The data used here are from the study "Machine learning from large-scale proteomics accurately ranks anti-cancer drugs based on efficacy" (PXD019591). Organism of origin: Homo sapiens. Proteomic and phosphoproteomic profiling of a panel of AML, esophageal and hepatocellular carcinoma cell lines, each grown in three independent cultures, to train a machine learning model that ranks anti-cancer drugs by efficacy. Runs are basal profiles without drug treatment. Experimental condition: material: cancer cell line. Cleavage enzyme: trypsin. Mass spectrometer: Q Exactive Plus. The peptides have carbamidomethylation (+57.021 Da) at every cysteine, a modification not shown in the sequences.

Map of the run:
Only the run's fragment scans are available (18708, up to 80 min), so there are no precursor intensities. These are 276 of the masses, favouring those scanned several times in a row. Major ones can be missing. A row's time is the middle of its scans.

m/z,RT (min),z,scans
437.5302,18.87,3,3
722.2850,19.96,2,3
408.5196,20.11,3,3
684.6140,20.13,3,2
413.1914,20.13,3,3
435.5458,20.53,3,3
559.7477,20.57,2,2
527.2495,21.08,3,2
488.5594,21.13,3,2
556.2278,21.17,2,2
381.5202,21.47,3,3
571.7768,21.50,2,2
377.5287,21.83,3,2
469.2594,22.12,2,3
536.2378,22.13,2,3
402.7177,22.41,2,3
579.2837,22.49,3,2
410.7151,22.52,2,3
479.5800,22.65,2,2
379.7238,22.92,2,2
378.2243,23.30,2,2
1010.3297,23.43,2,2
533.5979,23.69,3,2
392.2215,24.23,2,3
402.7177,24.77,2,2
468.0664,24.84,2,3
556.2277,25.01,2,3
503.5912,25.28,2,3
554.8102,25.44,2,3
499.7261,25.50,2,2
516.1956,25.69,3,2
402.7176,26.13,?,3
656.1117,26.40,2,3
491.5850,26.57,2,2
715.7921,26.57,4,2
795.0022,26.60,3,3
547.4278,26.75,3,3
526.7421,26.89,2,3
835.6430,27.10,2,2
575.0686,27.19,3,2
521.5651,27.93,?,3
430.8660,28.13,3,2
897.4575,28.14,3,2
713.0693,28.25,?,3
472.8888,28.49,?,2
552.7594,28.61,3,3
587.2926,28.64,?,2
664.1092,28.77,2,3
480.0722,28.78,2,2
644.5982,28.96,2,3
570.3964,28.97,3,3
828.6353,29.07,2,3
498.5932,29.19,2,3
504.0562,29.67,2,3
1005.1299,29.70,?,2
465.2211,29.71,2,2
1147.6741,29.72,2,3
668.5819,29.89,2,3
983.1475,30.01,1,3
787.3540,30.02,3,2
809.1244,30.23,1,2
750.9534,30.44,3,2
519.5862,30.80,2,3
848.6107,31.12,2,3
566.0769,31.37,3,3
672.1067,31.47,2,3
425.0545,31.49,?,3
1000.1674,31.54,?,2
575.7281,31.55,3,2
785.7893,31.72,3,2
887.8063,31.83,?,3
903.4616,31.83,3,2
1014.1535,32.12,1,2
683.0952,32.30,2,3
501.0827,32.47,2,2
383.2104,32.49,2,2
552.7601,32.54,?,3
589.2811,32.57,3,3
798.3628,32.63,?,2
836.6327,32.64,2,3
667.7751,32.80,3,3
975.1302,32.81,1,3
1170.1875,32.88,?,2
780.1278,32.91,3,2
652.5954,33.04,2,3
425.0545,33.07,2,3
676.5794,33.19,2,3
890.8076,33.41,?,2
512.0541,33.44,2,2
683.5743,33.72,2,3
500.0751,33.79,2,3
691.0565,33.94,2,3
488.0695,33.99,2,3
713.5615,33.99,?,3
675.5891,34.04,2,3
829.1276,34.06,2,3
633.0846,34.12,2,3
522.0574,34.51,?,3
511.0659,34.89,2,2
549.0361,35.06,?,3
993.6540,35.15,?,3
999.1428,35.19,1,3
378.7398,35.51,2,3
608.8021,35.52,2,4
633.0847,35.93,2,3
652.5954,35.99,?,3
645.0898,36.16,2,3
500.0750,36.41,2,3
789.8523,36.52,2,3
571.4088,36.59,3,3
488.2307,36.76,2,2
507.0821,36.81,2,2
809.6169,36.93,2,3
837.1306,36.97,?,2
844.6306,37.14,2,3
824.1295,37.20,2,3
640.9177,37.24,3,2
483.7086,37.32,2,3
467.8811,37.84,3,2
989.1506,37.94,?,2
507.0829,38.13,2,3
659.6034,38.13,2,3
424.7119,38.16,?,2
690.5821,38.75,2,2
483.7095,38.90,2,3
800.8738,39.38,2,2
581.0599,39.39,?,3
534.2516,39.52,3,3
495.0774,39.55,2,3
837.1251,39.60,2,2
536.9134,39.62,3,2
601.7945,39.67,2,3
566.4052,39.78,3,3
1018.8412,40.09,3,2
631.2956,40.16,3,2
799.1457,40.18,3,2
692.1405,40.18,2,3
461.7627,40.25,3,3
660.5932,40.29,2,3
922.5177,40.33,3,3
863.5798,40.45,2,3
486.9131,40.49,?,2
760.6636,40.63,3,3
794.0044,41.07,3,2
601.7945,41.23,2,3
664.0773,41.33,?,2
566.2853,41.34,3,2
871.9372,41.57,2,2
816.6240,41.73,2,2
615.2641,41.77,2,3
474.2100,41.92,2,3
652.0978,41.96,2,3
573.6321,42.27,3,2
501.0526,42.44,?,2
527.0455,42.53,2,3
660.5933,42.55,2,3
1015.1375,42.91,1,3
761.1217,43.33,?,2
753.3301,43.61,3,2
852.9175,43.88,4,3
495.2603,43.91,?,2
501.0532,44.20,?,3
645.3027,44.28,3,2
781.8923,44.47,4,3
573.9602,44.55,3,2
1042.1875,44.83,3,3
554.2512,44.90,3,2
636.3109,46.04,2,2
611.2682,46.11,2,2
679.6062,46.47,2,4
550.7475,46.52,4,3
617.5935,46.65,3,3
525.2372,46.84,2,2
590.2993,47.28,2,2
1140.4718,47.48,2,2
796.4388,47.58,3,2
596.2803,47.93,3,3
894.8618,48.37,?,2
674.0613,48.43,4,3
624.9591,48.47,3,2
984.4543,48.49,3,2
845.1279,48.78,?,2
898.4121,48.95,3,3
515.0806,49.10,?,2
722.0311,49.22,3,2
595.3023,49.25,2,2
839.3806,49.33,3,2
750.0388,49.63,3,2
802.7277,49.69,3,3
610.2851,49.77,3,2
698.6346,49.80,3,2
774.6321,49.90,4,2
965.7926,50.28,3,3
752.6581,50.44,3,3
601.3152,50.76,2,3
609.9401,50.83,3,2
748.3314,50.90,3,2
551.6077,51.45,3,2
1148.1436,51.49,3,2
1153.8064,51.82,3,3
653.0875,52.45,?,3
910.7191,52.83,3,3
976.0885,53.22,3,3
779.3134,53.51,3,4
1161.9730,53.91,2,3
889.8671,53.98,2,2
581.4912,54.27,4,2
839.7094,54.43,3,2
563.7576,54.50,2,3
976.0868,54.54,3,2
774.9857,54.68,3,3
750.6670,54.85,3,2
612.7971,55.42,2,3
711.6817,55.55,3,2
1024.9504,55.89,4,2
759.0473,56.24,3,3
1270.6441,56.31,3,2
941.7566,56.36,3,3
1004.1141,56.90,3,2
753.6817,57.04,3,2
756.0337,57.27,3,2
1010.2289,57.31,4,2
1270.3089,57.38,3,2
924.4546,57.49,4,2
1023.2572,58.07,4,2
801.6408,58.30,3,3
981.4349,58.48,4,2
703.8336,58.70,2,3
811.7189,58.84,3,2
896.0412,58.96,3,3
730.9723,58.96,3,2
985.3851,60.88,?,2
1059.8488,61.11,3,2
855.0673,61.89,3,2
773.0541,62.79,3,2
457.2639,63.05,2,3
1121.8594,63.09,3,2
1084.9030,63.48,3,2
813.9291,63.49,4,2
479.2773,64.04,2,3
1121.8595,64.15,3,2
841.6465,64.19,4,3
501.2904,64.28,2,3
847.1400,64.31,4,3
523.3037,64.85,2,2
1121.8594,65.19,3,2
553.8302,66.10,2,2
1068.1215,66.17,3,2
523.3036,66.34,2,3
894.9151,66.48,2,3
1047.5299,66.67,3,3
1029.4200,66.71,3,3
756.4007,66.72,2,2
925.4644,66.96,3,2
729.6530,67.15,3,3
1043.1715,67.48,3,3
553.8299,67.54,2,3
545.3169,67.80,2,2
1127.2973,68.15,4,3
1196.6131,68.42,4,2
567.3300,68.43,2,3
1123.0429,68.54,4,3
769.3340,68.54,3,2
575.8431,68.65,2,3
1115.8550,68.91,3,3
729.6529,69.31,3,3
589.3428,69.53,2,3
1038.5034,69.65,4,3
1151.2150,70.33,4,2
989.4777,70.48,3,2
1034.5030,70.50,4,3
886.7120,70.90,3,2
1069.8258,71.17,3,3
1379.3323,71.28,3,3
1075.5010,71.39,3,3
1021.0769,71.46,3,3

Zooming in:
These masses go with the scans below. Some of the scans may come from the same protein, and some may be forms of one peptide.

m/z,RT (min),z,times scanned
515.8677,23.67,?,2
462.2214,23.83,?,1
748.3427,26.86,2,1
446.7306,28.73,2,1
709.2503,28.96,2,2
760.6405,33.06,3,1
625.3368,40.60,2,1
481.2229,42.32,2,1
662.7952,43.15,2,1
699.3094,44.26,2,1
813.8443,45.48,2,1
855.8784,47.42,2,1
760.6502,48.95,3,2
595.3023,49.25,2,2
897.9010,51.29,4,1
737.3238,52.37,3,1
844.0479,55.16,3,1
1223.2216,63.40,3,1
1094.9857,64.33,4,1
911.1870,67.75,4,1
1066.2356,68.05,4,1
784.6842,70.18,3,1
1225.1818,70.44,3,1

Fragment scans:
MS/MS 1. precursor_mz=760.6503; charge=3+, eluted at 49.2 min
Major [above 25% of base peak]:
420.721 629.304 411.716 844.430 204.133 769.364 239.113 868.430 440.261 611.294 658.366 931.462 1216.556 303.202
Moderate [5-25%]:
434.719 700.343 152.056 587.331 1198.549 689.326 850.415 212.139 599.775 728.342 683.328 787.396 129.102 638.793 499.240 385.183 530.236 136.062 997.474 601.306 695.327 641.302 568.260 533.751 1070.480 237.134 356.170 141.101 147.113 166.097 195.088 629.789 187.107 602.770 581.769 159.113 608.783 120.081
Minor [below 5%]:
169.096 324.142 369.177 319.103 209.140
Peptide candidates:
  HTFSGVAS[+79.9663]VESS[+79.9663]SGEAFHVGK (0.50)
  HTFSGVAS[+79.9663]VES[+79.9663]SSGEAFHVGK (0.45)
Protein: Alpha-2-HS-glycoprotein (AHSG, P12763, Bos taurus), a common contaminant
Peak assignments for the leading candidate: Imm-F = 120.081 | y1-H2O = 129.102 | y1 = 147.113 | y2-NH3 = 187.107 | y2 = 204.133 | int HV-CO = 209.140 | int HV = 237.134 | b2 = 239.113 | y3 = 303.202 | int AFH = 356.170 | b8-H3PO4^2+ = 385.183 | b9-H3PO4^2+ = 434.719 | y4 = 440.261 | b10-H3PO4^2+ = 499.240 | b5 = 530.236 | y5 = 587.331 | a6 = 601.306 | y12-H3PO4^2+ = 608.783 | b6-H2O = 611.294 | b6 = 629.304 | y6 = 658.366 | b7 = 700.343 | b8-H3PO4 = 769.364 | y8 = 844.430 | b9-H3PO4 = 868.430 | y9 = 931.462 | b10-H3PO4 = 997.474 | y12-H3PO4 = 1216.556

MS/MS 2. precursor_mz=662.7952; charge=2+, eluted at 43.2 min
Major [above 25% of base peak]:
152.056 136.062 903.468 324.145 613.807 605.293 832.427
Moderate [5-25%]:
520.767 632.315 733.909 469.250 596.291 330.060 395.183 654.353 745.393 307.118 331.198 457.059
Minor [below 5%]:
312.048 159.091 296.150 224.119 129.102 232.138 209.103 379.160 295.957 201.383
Peptide candidates:
  WHASLYPAS[+79.9663]GR (0.99)
Protein: Eukaryotic translation initiation factor 4E transporter (EIF4ENIF1, Q9NRA8)
Peak assignments: Imm-W = 159.091 | int HA = 209.103 | y2 = 232.138 | a2 = 296.150 | b2 = 324.145 | b3 = 395.183 | y5-H3PO4 = 469.250 | y10-H3PO4^2+ = 520.767 | precursor-H3PO4^2+ = 613.807 | y6-H3PO4 = 632.315 | y7-H3PO4 = 745.393 | y8-H3PO4 = 832.427 | y9-H3PO4 = 903.468

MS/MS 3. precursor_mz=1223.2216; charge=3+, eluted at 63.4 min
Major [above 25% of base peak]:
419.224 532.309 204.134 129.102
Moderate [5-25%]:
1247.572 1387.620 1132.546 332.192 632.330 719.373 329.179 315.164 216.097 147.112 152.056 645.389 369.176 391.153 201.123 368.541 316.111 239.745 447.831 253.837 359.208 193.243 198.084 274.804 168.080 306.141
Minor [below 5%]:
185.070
Peptide candidates:
  KFQDLSEGSSISQLSFAEDIS[+79.9663]ADEDDQILSQGK (0.40)
  KFQDLSEGSSIS[+79.9663]QLSFAEDISADEDDQILSQGK (0.10)
  KFQDLSEGSSISQLS[+79.9663]FAEDISADEDDQILSQGK (0.10)
  KFQDLSEGSS[+79.9663]ISQLSFAEDISADEDDQILSQGK (0.10)
Protein: Ribosomal RNA processing protein 1 homolog B (RRP1B, Q14684), if the peptide is right
Peak assignments for the leading candidate: y1-H2O = 129.102 | y1 = 147.112 | int LS = 201.123 | y2 = 204.134 | int SQ = 216.097 | y3-NH3 = 315.164 | int AED = 316.111 | int ISQ = 329.179 | y3 = 332.192 | y4 = 419.224 | y5 = 532.309 | b5 = 632.330 | y6 = 645.389 | b6 = 719.373 | y10 = 1132.546 | y11 = 1247.572 | y13-H3PO4 = 1387.620

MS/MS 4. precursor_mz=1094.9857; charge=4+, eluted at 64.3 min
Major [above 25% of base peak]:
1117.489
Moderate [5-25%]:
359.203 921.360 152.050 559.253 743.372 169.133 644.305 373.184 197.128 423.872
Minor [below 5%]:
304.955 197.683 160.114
Peptide candidates:
  VEYTPYEEGLHSVDVTYDGSPVPSS[+79.9663]PFQVPVTEGCDPSR (0.15)
  VEYTPYEEGLHSVDVTYDGS[+79.9663]PVPSSPFQVPVTEGCDPSR (0.15)
  VEYT[+79.9663]PYEEGLHSVDVTYDGSPVPSSPFQVPVTEGCDPSR (0.10)
Protein: Filamin-A (FLNA, P21333), if the peptide is right
Peak assignments for the leading candidate: int PV-CO = 169.133 | int PV = 197.128 | y3 = 359.203 | int PFQ = 373.184 | y10^2+ = 559.253 | y8 = 921.360 | y10 = 1117.489

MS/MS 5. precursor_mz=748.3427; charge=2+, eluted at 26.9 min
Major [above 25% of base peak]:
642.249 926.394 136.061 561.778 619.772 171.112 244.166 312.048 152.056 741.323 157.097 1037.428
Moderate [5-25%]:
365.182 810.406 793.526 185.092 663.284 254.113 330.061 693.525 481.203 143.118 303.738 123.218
Peptide candidates:
  VASPSQGQVGSSS[+79.9663]PK (0.65)
  VASPSQGQVGSS[+79.9663]SPK (0.15)
  VASPSQGQVGS[+79.9663]SSPK (0.10)
Protein: Plakophilin-4 (PKP4, Q99569)
Peak assignments for the leading candidate: a2 = 143.118 | int VG = 157.097 | b2 = 171.112 | int SP = 185.092 | y2 = 244.166 | y12^2+ = 619.772 | y6 = 642.249 | y13^2+ = 663.284 | y7 = 741.323 | y9 = 926.394 | y10-NH3 = 1037.428

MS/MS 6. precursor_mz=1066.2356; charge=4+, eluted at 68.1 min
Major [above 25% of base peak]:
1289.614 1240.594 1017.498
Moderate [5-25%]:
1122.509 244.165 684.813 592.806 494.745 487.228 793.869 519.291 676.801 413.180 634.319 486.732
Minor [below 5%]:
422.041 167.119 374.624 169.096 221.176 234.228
Peptide candidates:
  SNTQGPAYS[+79.9663]HLTEFAPPPTPMVDHLVASNPFEDDFGAPK (0.20)
  S[+79.9663]NTQGPAYSHLTEFAPPPTPMVDHLVASNPFEDDFGAPK (0.15)
  SNT[+79.9663]QGPAYSHLTEFAPPPTPMVDHLVASNPFEDDFGAPK (0.10)
  SNTQGPAYSHLT[+79.9663]EFAPPPTPMVDHLVASNPFEDDFGAPK (0.10)
Protein: Pygopus homolog 2 (PYGO2, Q9BRQ0), if the peptide is right
Peak assignments for the leading candidate: int PA = 169.096 | y2 = 244.165 | b4-H2O = 413.180 | y5 = 519.291 | y6 = 634.319 | b13-H3PO4^2+ = 684.813 | b15-H3PO4^2+ = 793.869 | y10 = 1122.509 | y24^2+ = 1289.614

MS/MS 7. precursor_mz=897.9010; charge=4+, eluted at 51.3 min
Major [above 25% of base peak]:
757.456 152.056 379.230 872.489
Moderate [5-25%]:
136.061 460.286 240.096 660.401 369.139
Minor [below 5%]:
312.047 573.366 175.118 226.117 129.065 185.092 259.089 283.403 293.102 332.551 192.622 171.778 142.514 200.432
Peptide candidates:
  EQEESLGSPVHHS[+79.9663]PFDAQTTGDGTEDPSLTALR (0.20)
  EQEESLGS[+79.9663]PVHHSPFDAQTTGDGTEDPSLTALR (0.20)
Protein: Palmdelphin (PALMD, Q9NP74), if the peptide is right
Peak assignments for the leading candidate: y1 = 175.118 | int SP = 185.092 | b2-H2O = 240.096 | int EE = 259.089 | b3-H2O = 369.139 | y7^2+ = 379.230 | y4 = 460.286 | y5 = 573.366 | y6 = 660.401 | y7 = 757.456

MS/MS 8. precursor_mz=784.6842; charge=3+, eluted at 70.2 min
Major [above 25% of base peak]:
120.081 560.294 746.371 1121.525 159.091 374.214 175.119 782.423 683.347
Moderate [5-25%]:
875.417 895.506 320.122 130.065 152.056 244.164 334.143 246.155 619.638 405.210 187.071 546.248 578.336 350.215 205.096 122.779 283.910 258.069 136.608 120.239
Peptide candidates:
  FGDILHVINAS[+79.9663]DDEWWQAR (0.99)
Protein: Disks large homolog 1 (DLG1, Q12959)
Peak assignments: Imm-F = 120.081 | Imm-W = 159.091 | y1 = 175.119 | b2 = 205.096 | y2 = 246.155 | b3 = 320.122 | int LHV = 350.215 | y3 = 374.214 | y4 = 560.294 | b6 = 683.347 | y5 = 746.371 | b7 = 782.423 | y6 = 875.417 | b8 = 895.506

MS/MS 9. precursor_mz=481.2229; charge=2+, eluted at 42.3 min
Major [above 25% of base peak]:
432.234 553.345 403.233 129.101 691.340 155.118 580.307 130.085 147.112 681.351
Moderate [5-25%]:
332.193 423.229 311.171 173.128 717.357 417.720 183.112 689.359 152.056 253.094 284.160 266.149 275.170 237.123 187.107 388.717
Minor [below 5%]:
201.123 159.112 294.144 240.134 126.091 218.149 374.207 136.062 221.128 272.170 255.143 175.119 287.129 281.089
Peptide candidates:
  S[+79.9663]LTFTGGAK (0.98)
Protein: Ras association domain-containing protein 8 (RASSF8, Q8NHQ8)
Peak assignments: y1-H2O = 129.101 | y1-NH3 = 130.085 | y1 = 147.112 | b2-H3PO4 = 183.112 | y2-NH3 = 201.123 | y2 = 218.149 | a2 = 253.094 | y3 = 275.170 | b2 = 281.089 | b3-H3PO4 = 284.160 | y4 = 332.193 | y8-H2O^2+ = 388.717 | precursor-H3PO4^2+ = 432.234 | y6 = 580.307 | y7 = 681.351 | b8-H3PO4 = 717.357

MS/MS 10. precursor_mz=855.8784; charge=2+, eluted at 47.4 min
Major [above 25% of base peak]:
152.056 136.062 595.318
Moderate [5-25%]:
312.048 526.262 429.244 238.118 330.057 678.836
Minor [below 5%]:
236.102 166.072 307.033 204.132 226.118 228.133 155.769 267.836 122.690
Peptide candidates:
  GAPSS[+79.9663]PATGVLPS[+79.9663]PQGK (0.65)
  GAPS[+79.9663]SPATGVLPS[+79.9663]PQGK (0.20)
  GAPSSPAT[+79.9663]GVLPS[+79.9663]PQGK (0.05)
Protein: Nucleoporin NUP188 (NUP188, Q5SRE5)
Peak assignments for the leading candidate: y2 = 204.132 | b3 = 226.118 | y4 = 429.244 | y6-H3PO4 = 595.318

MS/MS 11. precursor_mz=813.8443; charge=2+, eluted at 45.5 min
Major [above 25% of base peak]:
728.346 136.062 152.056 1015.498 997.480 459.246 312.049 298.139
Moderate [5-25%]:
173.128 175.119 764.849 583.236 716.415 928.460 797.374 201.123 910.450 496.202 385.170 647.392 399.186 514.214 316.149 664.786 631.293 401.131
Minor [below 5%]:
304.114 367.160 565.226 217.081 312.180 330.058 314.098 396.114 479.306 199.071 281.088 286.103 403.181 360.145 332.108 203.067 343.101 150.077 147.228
Peptide candidates:
  SLDSESIS[+79.9663]PGDFHR (0.99)
Protein: Rho GTPase-activating protein 29 (ARHGAP29, Q52LW3)
Peak assignments: a2 = 173.128 | y1 = 175.119 | int SE-H2O = 199.071 | b2 = 201.123 | int DS = 203.067 | int SE = 217.081 | int IS[+79.9663] = 281.088 | int SES-H2O = 286.103 | b3-H2O = 298.139 | int SES = 304.114 | y2 = 312.180 | int DSE-H2O = 314.098 | b3 = 316.149 | int DSE = 332.108 | b4-H2O = 385.170 | y7-H3PO4^2+ = 399.186 | b4 = 403.181 | y3 = 459.246 | y8-NH3^2+ = 496.202 | b5-H2O = 514.214 | y5 = 631.293 | y6 = 728.346 | precursor-H3PO4^2+ = 764.849 | y7-H3PO4 = 797.374 | y8-H3PO4 = 910.450 | y9-H3PO4 = 997.480

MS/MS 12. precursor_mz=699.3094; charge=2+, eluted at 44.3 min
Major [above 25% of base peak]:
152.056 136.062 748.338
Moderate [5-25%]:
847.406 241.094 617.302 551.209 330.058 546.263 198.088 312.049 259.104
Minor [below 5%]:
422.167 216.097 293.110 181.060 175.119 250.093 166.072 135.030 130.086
Peptide candidates:
  Y[+79.9663]LGHVEVEESR (0.90)
Protein: Numb-like protein (NUMBL, Q9Y6R0)
Peak assignments: y1 = 175.119 | b4 = 551.209 | y6 = 748.338 | y7 = 847.406

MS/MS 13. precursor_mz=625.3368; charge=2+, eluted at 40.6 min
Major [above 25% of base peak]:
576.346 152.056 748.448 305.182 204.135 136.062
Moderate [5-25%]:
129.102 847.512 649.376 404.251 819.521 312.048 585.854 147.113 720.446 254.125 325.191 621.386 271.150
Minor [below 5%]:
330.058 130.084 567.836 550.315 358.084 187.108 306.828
Peptide candidates:
  NRPLS[+79.9663]VVVTGK (0.99)
Protein: Actin filament-associated protein 1-like 2 (AFAP1L2, Q8N4X5)
Peak assignments: y1-H2O = 129.102 | y1 = 147.113 | y2-NH3 = 187.108 | y2 = 204.135 | b2-NH3 = 254.125 | b2 = 271.150 | y3 = 305.182 | b6-H3PO4^2+ = 325.191 | y4 = 404.251 | b5-H3PO4 = 550.315 | precursor-H3PO4^2+ = 576.346 | b6-H3PO4 = 649.376 | b7-H3PO4 = 748.448 | b8-H3PO4 = 847.512

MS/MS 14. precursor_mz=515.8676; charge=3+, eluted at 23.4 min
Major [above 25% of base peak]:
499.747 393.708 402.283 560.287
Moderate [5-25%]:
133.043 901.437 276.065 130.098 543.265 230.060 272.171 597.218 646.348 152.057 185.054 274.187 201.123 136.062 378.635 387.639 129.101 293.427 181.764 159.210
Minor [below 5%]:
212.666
Peptide candidates:
  CDSSPDS[+79.9663]AEDVRK (0.98)
Protein: Alpha-2-HS-glycoprotein (AHSG, P12763, Bos taurus), a common contaminant
Peak assignments: y1-H2O = 129.101 | a1 = 133.043 | b2 = 276.065 | y7-H3PO4^2+ = 393.708 | y3 = 402.283 | y9-H3PO4^2+ = 499.747 | y10-H3PO4^2+ = 543.265 | y5 = 646.348 | y8-H3PO4 = 901.437

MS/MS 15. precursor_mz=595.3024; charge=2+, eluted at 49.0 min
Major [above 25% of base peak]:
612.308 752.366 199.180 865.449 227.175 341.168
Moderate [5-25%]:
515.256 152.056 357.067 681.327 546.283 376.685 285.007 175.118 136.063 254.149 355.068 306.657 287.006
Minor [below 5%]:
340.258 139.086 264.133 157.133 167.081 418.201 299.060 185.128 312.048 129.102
Peptide candidates:
  LLLAS[+79.9663]PPNER (0.99)
Protein: Rho GTPase-activating protein 29 (ARHGAP29, Q52LW3)
Peak assignments: int LA-CO = 157.133 | y1 = 175.118 | int LA = 185.128 | a2 = 199.180 | b2 = 227.175 | y5^2+ = 306.657 | b3 = 340.258 | y6-H3PO4^2+ = 341.168 | y7-H3PO4^2+ = 376.685 | y3 = 418.201 | y4 = 515.256 | y5 = 612.308 | y6-H3PO4 = 681.327 | y7-H3PO4 = 752.366 | y8-H3PO4 = 865.449

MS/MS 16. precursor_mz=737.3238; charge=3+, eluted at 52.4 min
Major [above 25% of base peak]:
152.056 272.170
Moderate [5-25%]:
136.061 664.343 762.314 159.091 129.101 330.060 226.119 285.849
Peptide candidates:
  KGSPVSEIGWET[+79.9663]PPPES[+79.9663]PR (0.30)
  KGS[+79.9663]PVSEIGWETPPPES[+79.9663]PR (0.25)
  KGSPVS[+79.9663]EIGWETPPPES[+79.9663]PR (0.05)
Protein: Beta-1-syntrophin (SNTB1, Q13884), if the peptide is right
Peak assignments for the leading candidate: Imm-W = 159.091 | y2 = 272.170 | y6-H3PO4 = 664.343 | y6 = 762.314

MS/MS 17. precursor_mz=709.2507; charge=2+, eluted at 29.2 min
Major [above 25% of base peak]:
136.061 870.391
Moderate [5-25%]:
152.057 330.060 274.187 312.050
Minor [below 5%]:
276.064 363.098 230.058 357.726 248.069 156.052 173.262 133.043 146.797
Peptide candidates:
  CDSSPDS[+79.9663]AEDVR (0.75)
  CDSS[+79.9663]PDSAEDVR (0.10)
Protein: Alpha-2-HS-glycoprotein (AHSG, P12763, Bos taurus), a common contaminant
Peak assignments for the leading candidate: a1 = 133.043 | a2 = 248.069 | y2 = 274.187 | b2 = 276.064 | b3 = 363.098 | y8-H3PO4 = 870.391

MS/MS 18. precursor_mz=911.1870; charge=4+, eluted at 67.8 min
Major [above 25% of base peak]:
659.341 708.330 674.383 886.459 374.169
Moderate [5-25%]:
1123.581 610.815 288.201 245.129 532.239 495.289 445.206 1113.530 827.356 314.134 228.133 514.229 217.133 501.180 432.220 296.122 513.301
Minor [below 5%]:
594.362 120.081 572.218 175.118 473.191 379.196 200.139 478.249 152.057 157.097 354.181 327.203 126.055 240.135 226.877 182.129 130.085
Peptide candidates:
  QVVSVVQDEEVGLPFEASPESPPPAS[+79.9663]PDGVTEIR (0.90)
Protein: Protein Niban 2 (NIBAN2, Q96TA1)
Peak assignments: Imm-F = 120.081 | int VG = 157.097 | y1 = 175.118 | a2 = 200.139 | int PF-CO = 217.133 | b2 = 228.133 | int PF = 245.129 | y2 = 288.201 | int SPE-H2O = 296.122 | int SPE = 314.134 | b3 = 327.203 | int PFE = 374.169 | int SPPP = 379.196 | int PFEA = 445.206 | y9-H3PO4^2+ = 478.249 | b5-H2O = 495.289 | b5 = 513.301 | int PFEAS = 532.239 | b6-H2O = 594.362 | y12-H3PO4^2+ = 610.815 | y13-H3PO4^2+ = 659.341 | y6 = 674.383 | y13^2+ = 708.330 | y8 = 886.459 | b10 = 1113.530

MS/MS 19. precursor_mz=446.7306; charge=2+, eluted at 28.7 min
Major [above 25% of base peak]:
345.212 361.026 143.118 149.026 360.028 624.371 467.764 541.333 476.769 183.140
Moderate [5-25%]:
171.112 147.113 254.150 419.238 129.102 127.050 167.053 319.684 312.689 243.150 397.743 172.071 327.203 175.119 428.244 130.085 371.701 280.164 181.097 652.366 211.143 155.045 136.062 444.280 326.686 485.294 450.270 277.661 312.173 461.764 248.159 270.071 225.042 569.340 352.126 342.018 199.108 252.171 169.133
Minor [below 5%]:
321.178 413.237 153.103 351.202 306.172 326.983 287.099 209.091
Peptide candidates:
  AVT[+79.9663]PVPTK (0.99)
Protein: La-related protein 1 (LARP1, Q6PKG0)
Peak assignments: y1-H2O = 129.102 | y1-NH3 = 130.085 | a2 = 143.118 | y1 = 147.113 | b2-H2O = 153.103 | b2 = 171.112 | int PT-H2O = 181.097 | int PT = 199.108 | y2 = 248.159 | b3-H3PO4 = 254.150 | y6-H3PO4^2+ = 312.689 | y3-H2O = 327.203 | y3 = 345.212 | b4-H3PO4 = 351.202 | b3 = 352.126 | precursor-H3PO4^2+ = 397.743 | y4 = 444.280 | b5-H3PO4 = 450.270 | y5 = 541.333 | y6-H3PO4 = 624.371

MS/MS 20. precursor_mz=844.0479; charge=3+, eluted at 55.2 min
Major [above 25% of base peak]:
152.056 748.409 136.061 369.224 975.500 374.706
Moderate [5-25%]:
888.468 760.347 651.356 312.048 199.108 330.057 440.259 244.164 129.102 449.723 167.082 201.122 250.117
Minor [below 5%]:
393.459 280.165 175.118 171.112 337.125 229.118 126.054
Peptide candidates:
  TPPDTTFPEPTCLSAS[+79.9663]PPNAPPR (0.85)
Protein: Rho GTPase-activating protein 10 (ARHGAP10, A1A4S6)
Peak assignments: a2 = 171.112 | y1 = 175.118 | b2 = 199.108 | int LS = 201.122 | y3 = 369.224 | y7^2+ = 374.706 | y4 = 440.259 | y6 = 651.356 | y7 = 748.409 | b7 = 760.347 | y9-H3PO4 = 888.468 | y10-H3PO4 = 975.500

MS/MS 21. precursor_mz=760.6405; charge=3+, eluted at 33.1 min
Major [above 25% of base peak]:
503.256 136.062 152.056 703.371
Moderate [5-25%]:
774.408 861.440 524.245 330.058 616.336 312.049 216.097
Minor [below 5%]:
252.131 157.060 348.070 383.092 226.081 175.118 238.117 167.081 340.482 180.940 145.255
Peptide candidates:
  SQS[+79.9663]PAASDCSSSSSSASLPSSGR (0.85)
Protein: BAG family molecular chaperone regulator 3 (BAG3, O95817)
Peak assignments: y1 = 175.118 | b2 = 216.097 | y5^2+ = 252.131 | b3 = 383.092 | y5 = 503.256 | b6-H3PO4 = 524.245 | y6 = 616.336 | y7 = 703.371 | y8 = 774.408 | y9 = 861.440

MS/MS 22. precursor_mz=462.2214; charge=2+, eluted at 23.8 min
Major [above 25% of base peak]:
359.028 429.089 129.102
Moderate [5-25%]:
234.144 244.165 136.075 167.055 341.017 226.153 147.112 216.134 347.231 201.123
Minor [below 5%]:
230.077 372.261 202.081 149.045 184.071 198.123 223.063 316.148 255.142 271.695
Peptide candidates:
  KS[+79.9663]SHGLSK (0.60)
  KSS[+79.9663]HGLSK (0.35)
Protein: Olfactory receptor 4L1 (OR4L1, Q8NH43)
Peak assignments for the leading candidate: y1-H2O = 129.102 | y1 = 147.112 | b2-H3PO4 = 198.123 | y2-H2O = 216.134 | y2 = 234.144 | y3 = 347.231

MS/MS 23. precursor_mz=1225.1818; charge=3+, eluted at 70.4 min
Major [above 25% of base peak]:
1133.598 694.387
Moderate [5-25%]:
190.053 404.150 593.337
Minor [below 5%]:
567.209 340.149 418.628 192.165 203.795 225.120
Peptide candidates:
  [+42.0106]-M[+15.9949]VDYSVWDHIEVS[+79.9663]DDEDETHPNIDTASLFR (0.25)
  [+42.0106]-M[+15.9949]VDYS[+79.9663]VWDHIEVSDDEDETHPNIDTASLFR (0.20)
  [+42.0106]-M[+15.9949]VDYSVWDHIEVSDDEDET[+79.9663]HPNIDTASLFR (0.10)
Protein: Hsp90 co-chaperone Cdc37 (CDC37, Q16543), if the peptide is right
Peak assignments for the leading candidate: b1 = 190.053 | b3-CH4SO = 340.149 | b3 = 404.150 | b4 = 567.209 | y5 = 593.337 | y6 = 694.387 | y10 = 1133.598

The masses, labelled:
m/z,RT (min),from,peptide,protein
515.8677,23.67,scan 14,CDSSPDS[+79.9663]AEDVRK,"AHSG of Bos taurus, a contaminant"
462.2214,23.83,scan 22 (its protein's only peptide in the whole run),KS[+79.9663]SHGLSK (site uncertain),OR4L1 (rests on one peptide)
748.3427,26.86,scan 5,VASPSQGQVGSSS[+79.9663]PK (site uncertain),PKP4
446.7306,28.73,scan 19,AVT[+79.9663]PVPTK,LARP1
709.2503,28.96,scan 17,CDSSPDS[+79.9663]AEDVR (site uncertain),"AHSG of Bos taurus, a contaminant"
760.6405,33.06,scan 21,SQS[+79.9663]PAASDCSSSSSSASLPSSGR,BAG3
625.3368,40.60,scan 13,NRPLS[+79.9663]VVVTGK,AFAP1L2
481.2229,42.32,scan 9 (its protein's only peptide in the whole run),S[+79.9663]LTFTGGAK,RASSF8 (rests on one peptide)
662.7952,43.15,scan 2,WHASLYPAS[+79.9663]GR,EIF4ENIF1
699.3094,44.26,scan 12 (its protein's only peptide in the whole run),Y[+79.9663]LGHVEVEESR,NUMBL (rests on one peptide)
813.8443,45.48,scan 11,SLDSESIS[+79.9663]PGDFHR,ARHGAP29
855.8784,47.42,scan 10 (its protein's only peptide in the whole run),GAPSS[+79.9663]PATGVLPS[+79.9663]PQGK (site uncertain),NUP188 (rests on one peptide)
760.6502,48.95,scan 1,HTFSGVAS[+79.9663]VESS[+79.9663]SGEAFHVGK (site uncertain),"AHSG of Bos taurus, a contaminant"
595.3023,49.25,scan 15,LLLAS[+79.9663]PPNER,ARHGAP29
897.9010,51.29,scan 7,EQEESLGSPVHHS[+79.9663]PFDAQTTGDGTEDPSLTALR (only a guess),"PALMD, if the peptide is right"
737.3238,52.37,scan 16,KGSPVSEIGWET[+79.9663]PPPES[+79.9663]PR (only a guess),"SNTB1, if the peptide is right"
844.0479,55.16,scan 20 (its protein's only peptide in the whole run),TPPDTTFPEPTCLSAS[+79.9663]PPNAPPR,ARHGAP10 (rests on one peptide)
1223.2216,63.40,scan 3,KFQDLSEGSSISQLSFAEDIS[+79.9663]ADEDDQILSQGK (only a guess),"RRP1B, if the peptide is right"
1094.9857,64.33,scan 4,VEYTPYEEGLHSVDVTYDGSPVPSS[+79.9663]PFQVPVTEGCDPSR (only a guess),"FLNA, if the peptide is right"
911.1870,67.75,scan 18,QVVSVVQDEEVGLPFEASPESPPPAS[+79.9663]PDGVTEIR,NIBAN2
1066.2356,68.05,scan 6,SNTQGPAYS[+79.9663]HLTEFAPPPTPMVDHLVASNPFEDDFGAPK (only a guess),"PYGO2, if the peptide is right"
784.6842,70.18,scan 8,FGDILHVINAS[+79.9663]DDEWWQAR,DLG1
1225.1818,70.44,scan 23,[+42.0106]-M[+15.9949]VDYSVWDHIEVS[+79.9663]DDEDETHPNIDTASLFR (only a guess),"CDC37, if the peptide is right"

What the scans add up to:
- Scans 1, 14 and 17: 3 peptides of Alpha-2-HS-glycoprotein (AHSG, P12763, Bos taurus), a common contaminant. These scans cover residues 132-144 and 313-333 of its 359 residues.
- Scans 11 and 15: 2 peptides of Rho GTPase-activating protein 29 (ARHGAP29, Q52LW3). These scans cover residues 552-565 and 1025-1034 of its 1261 residues.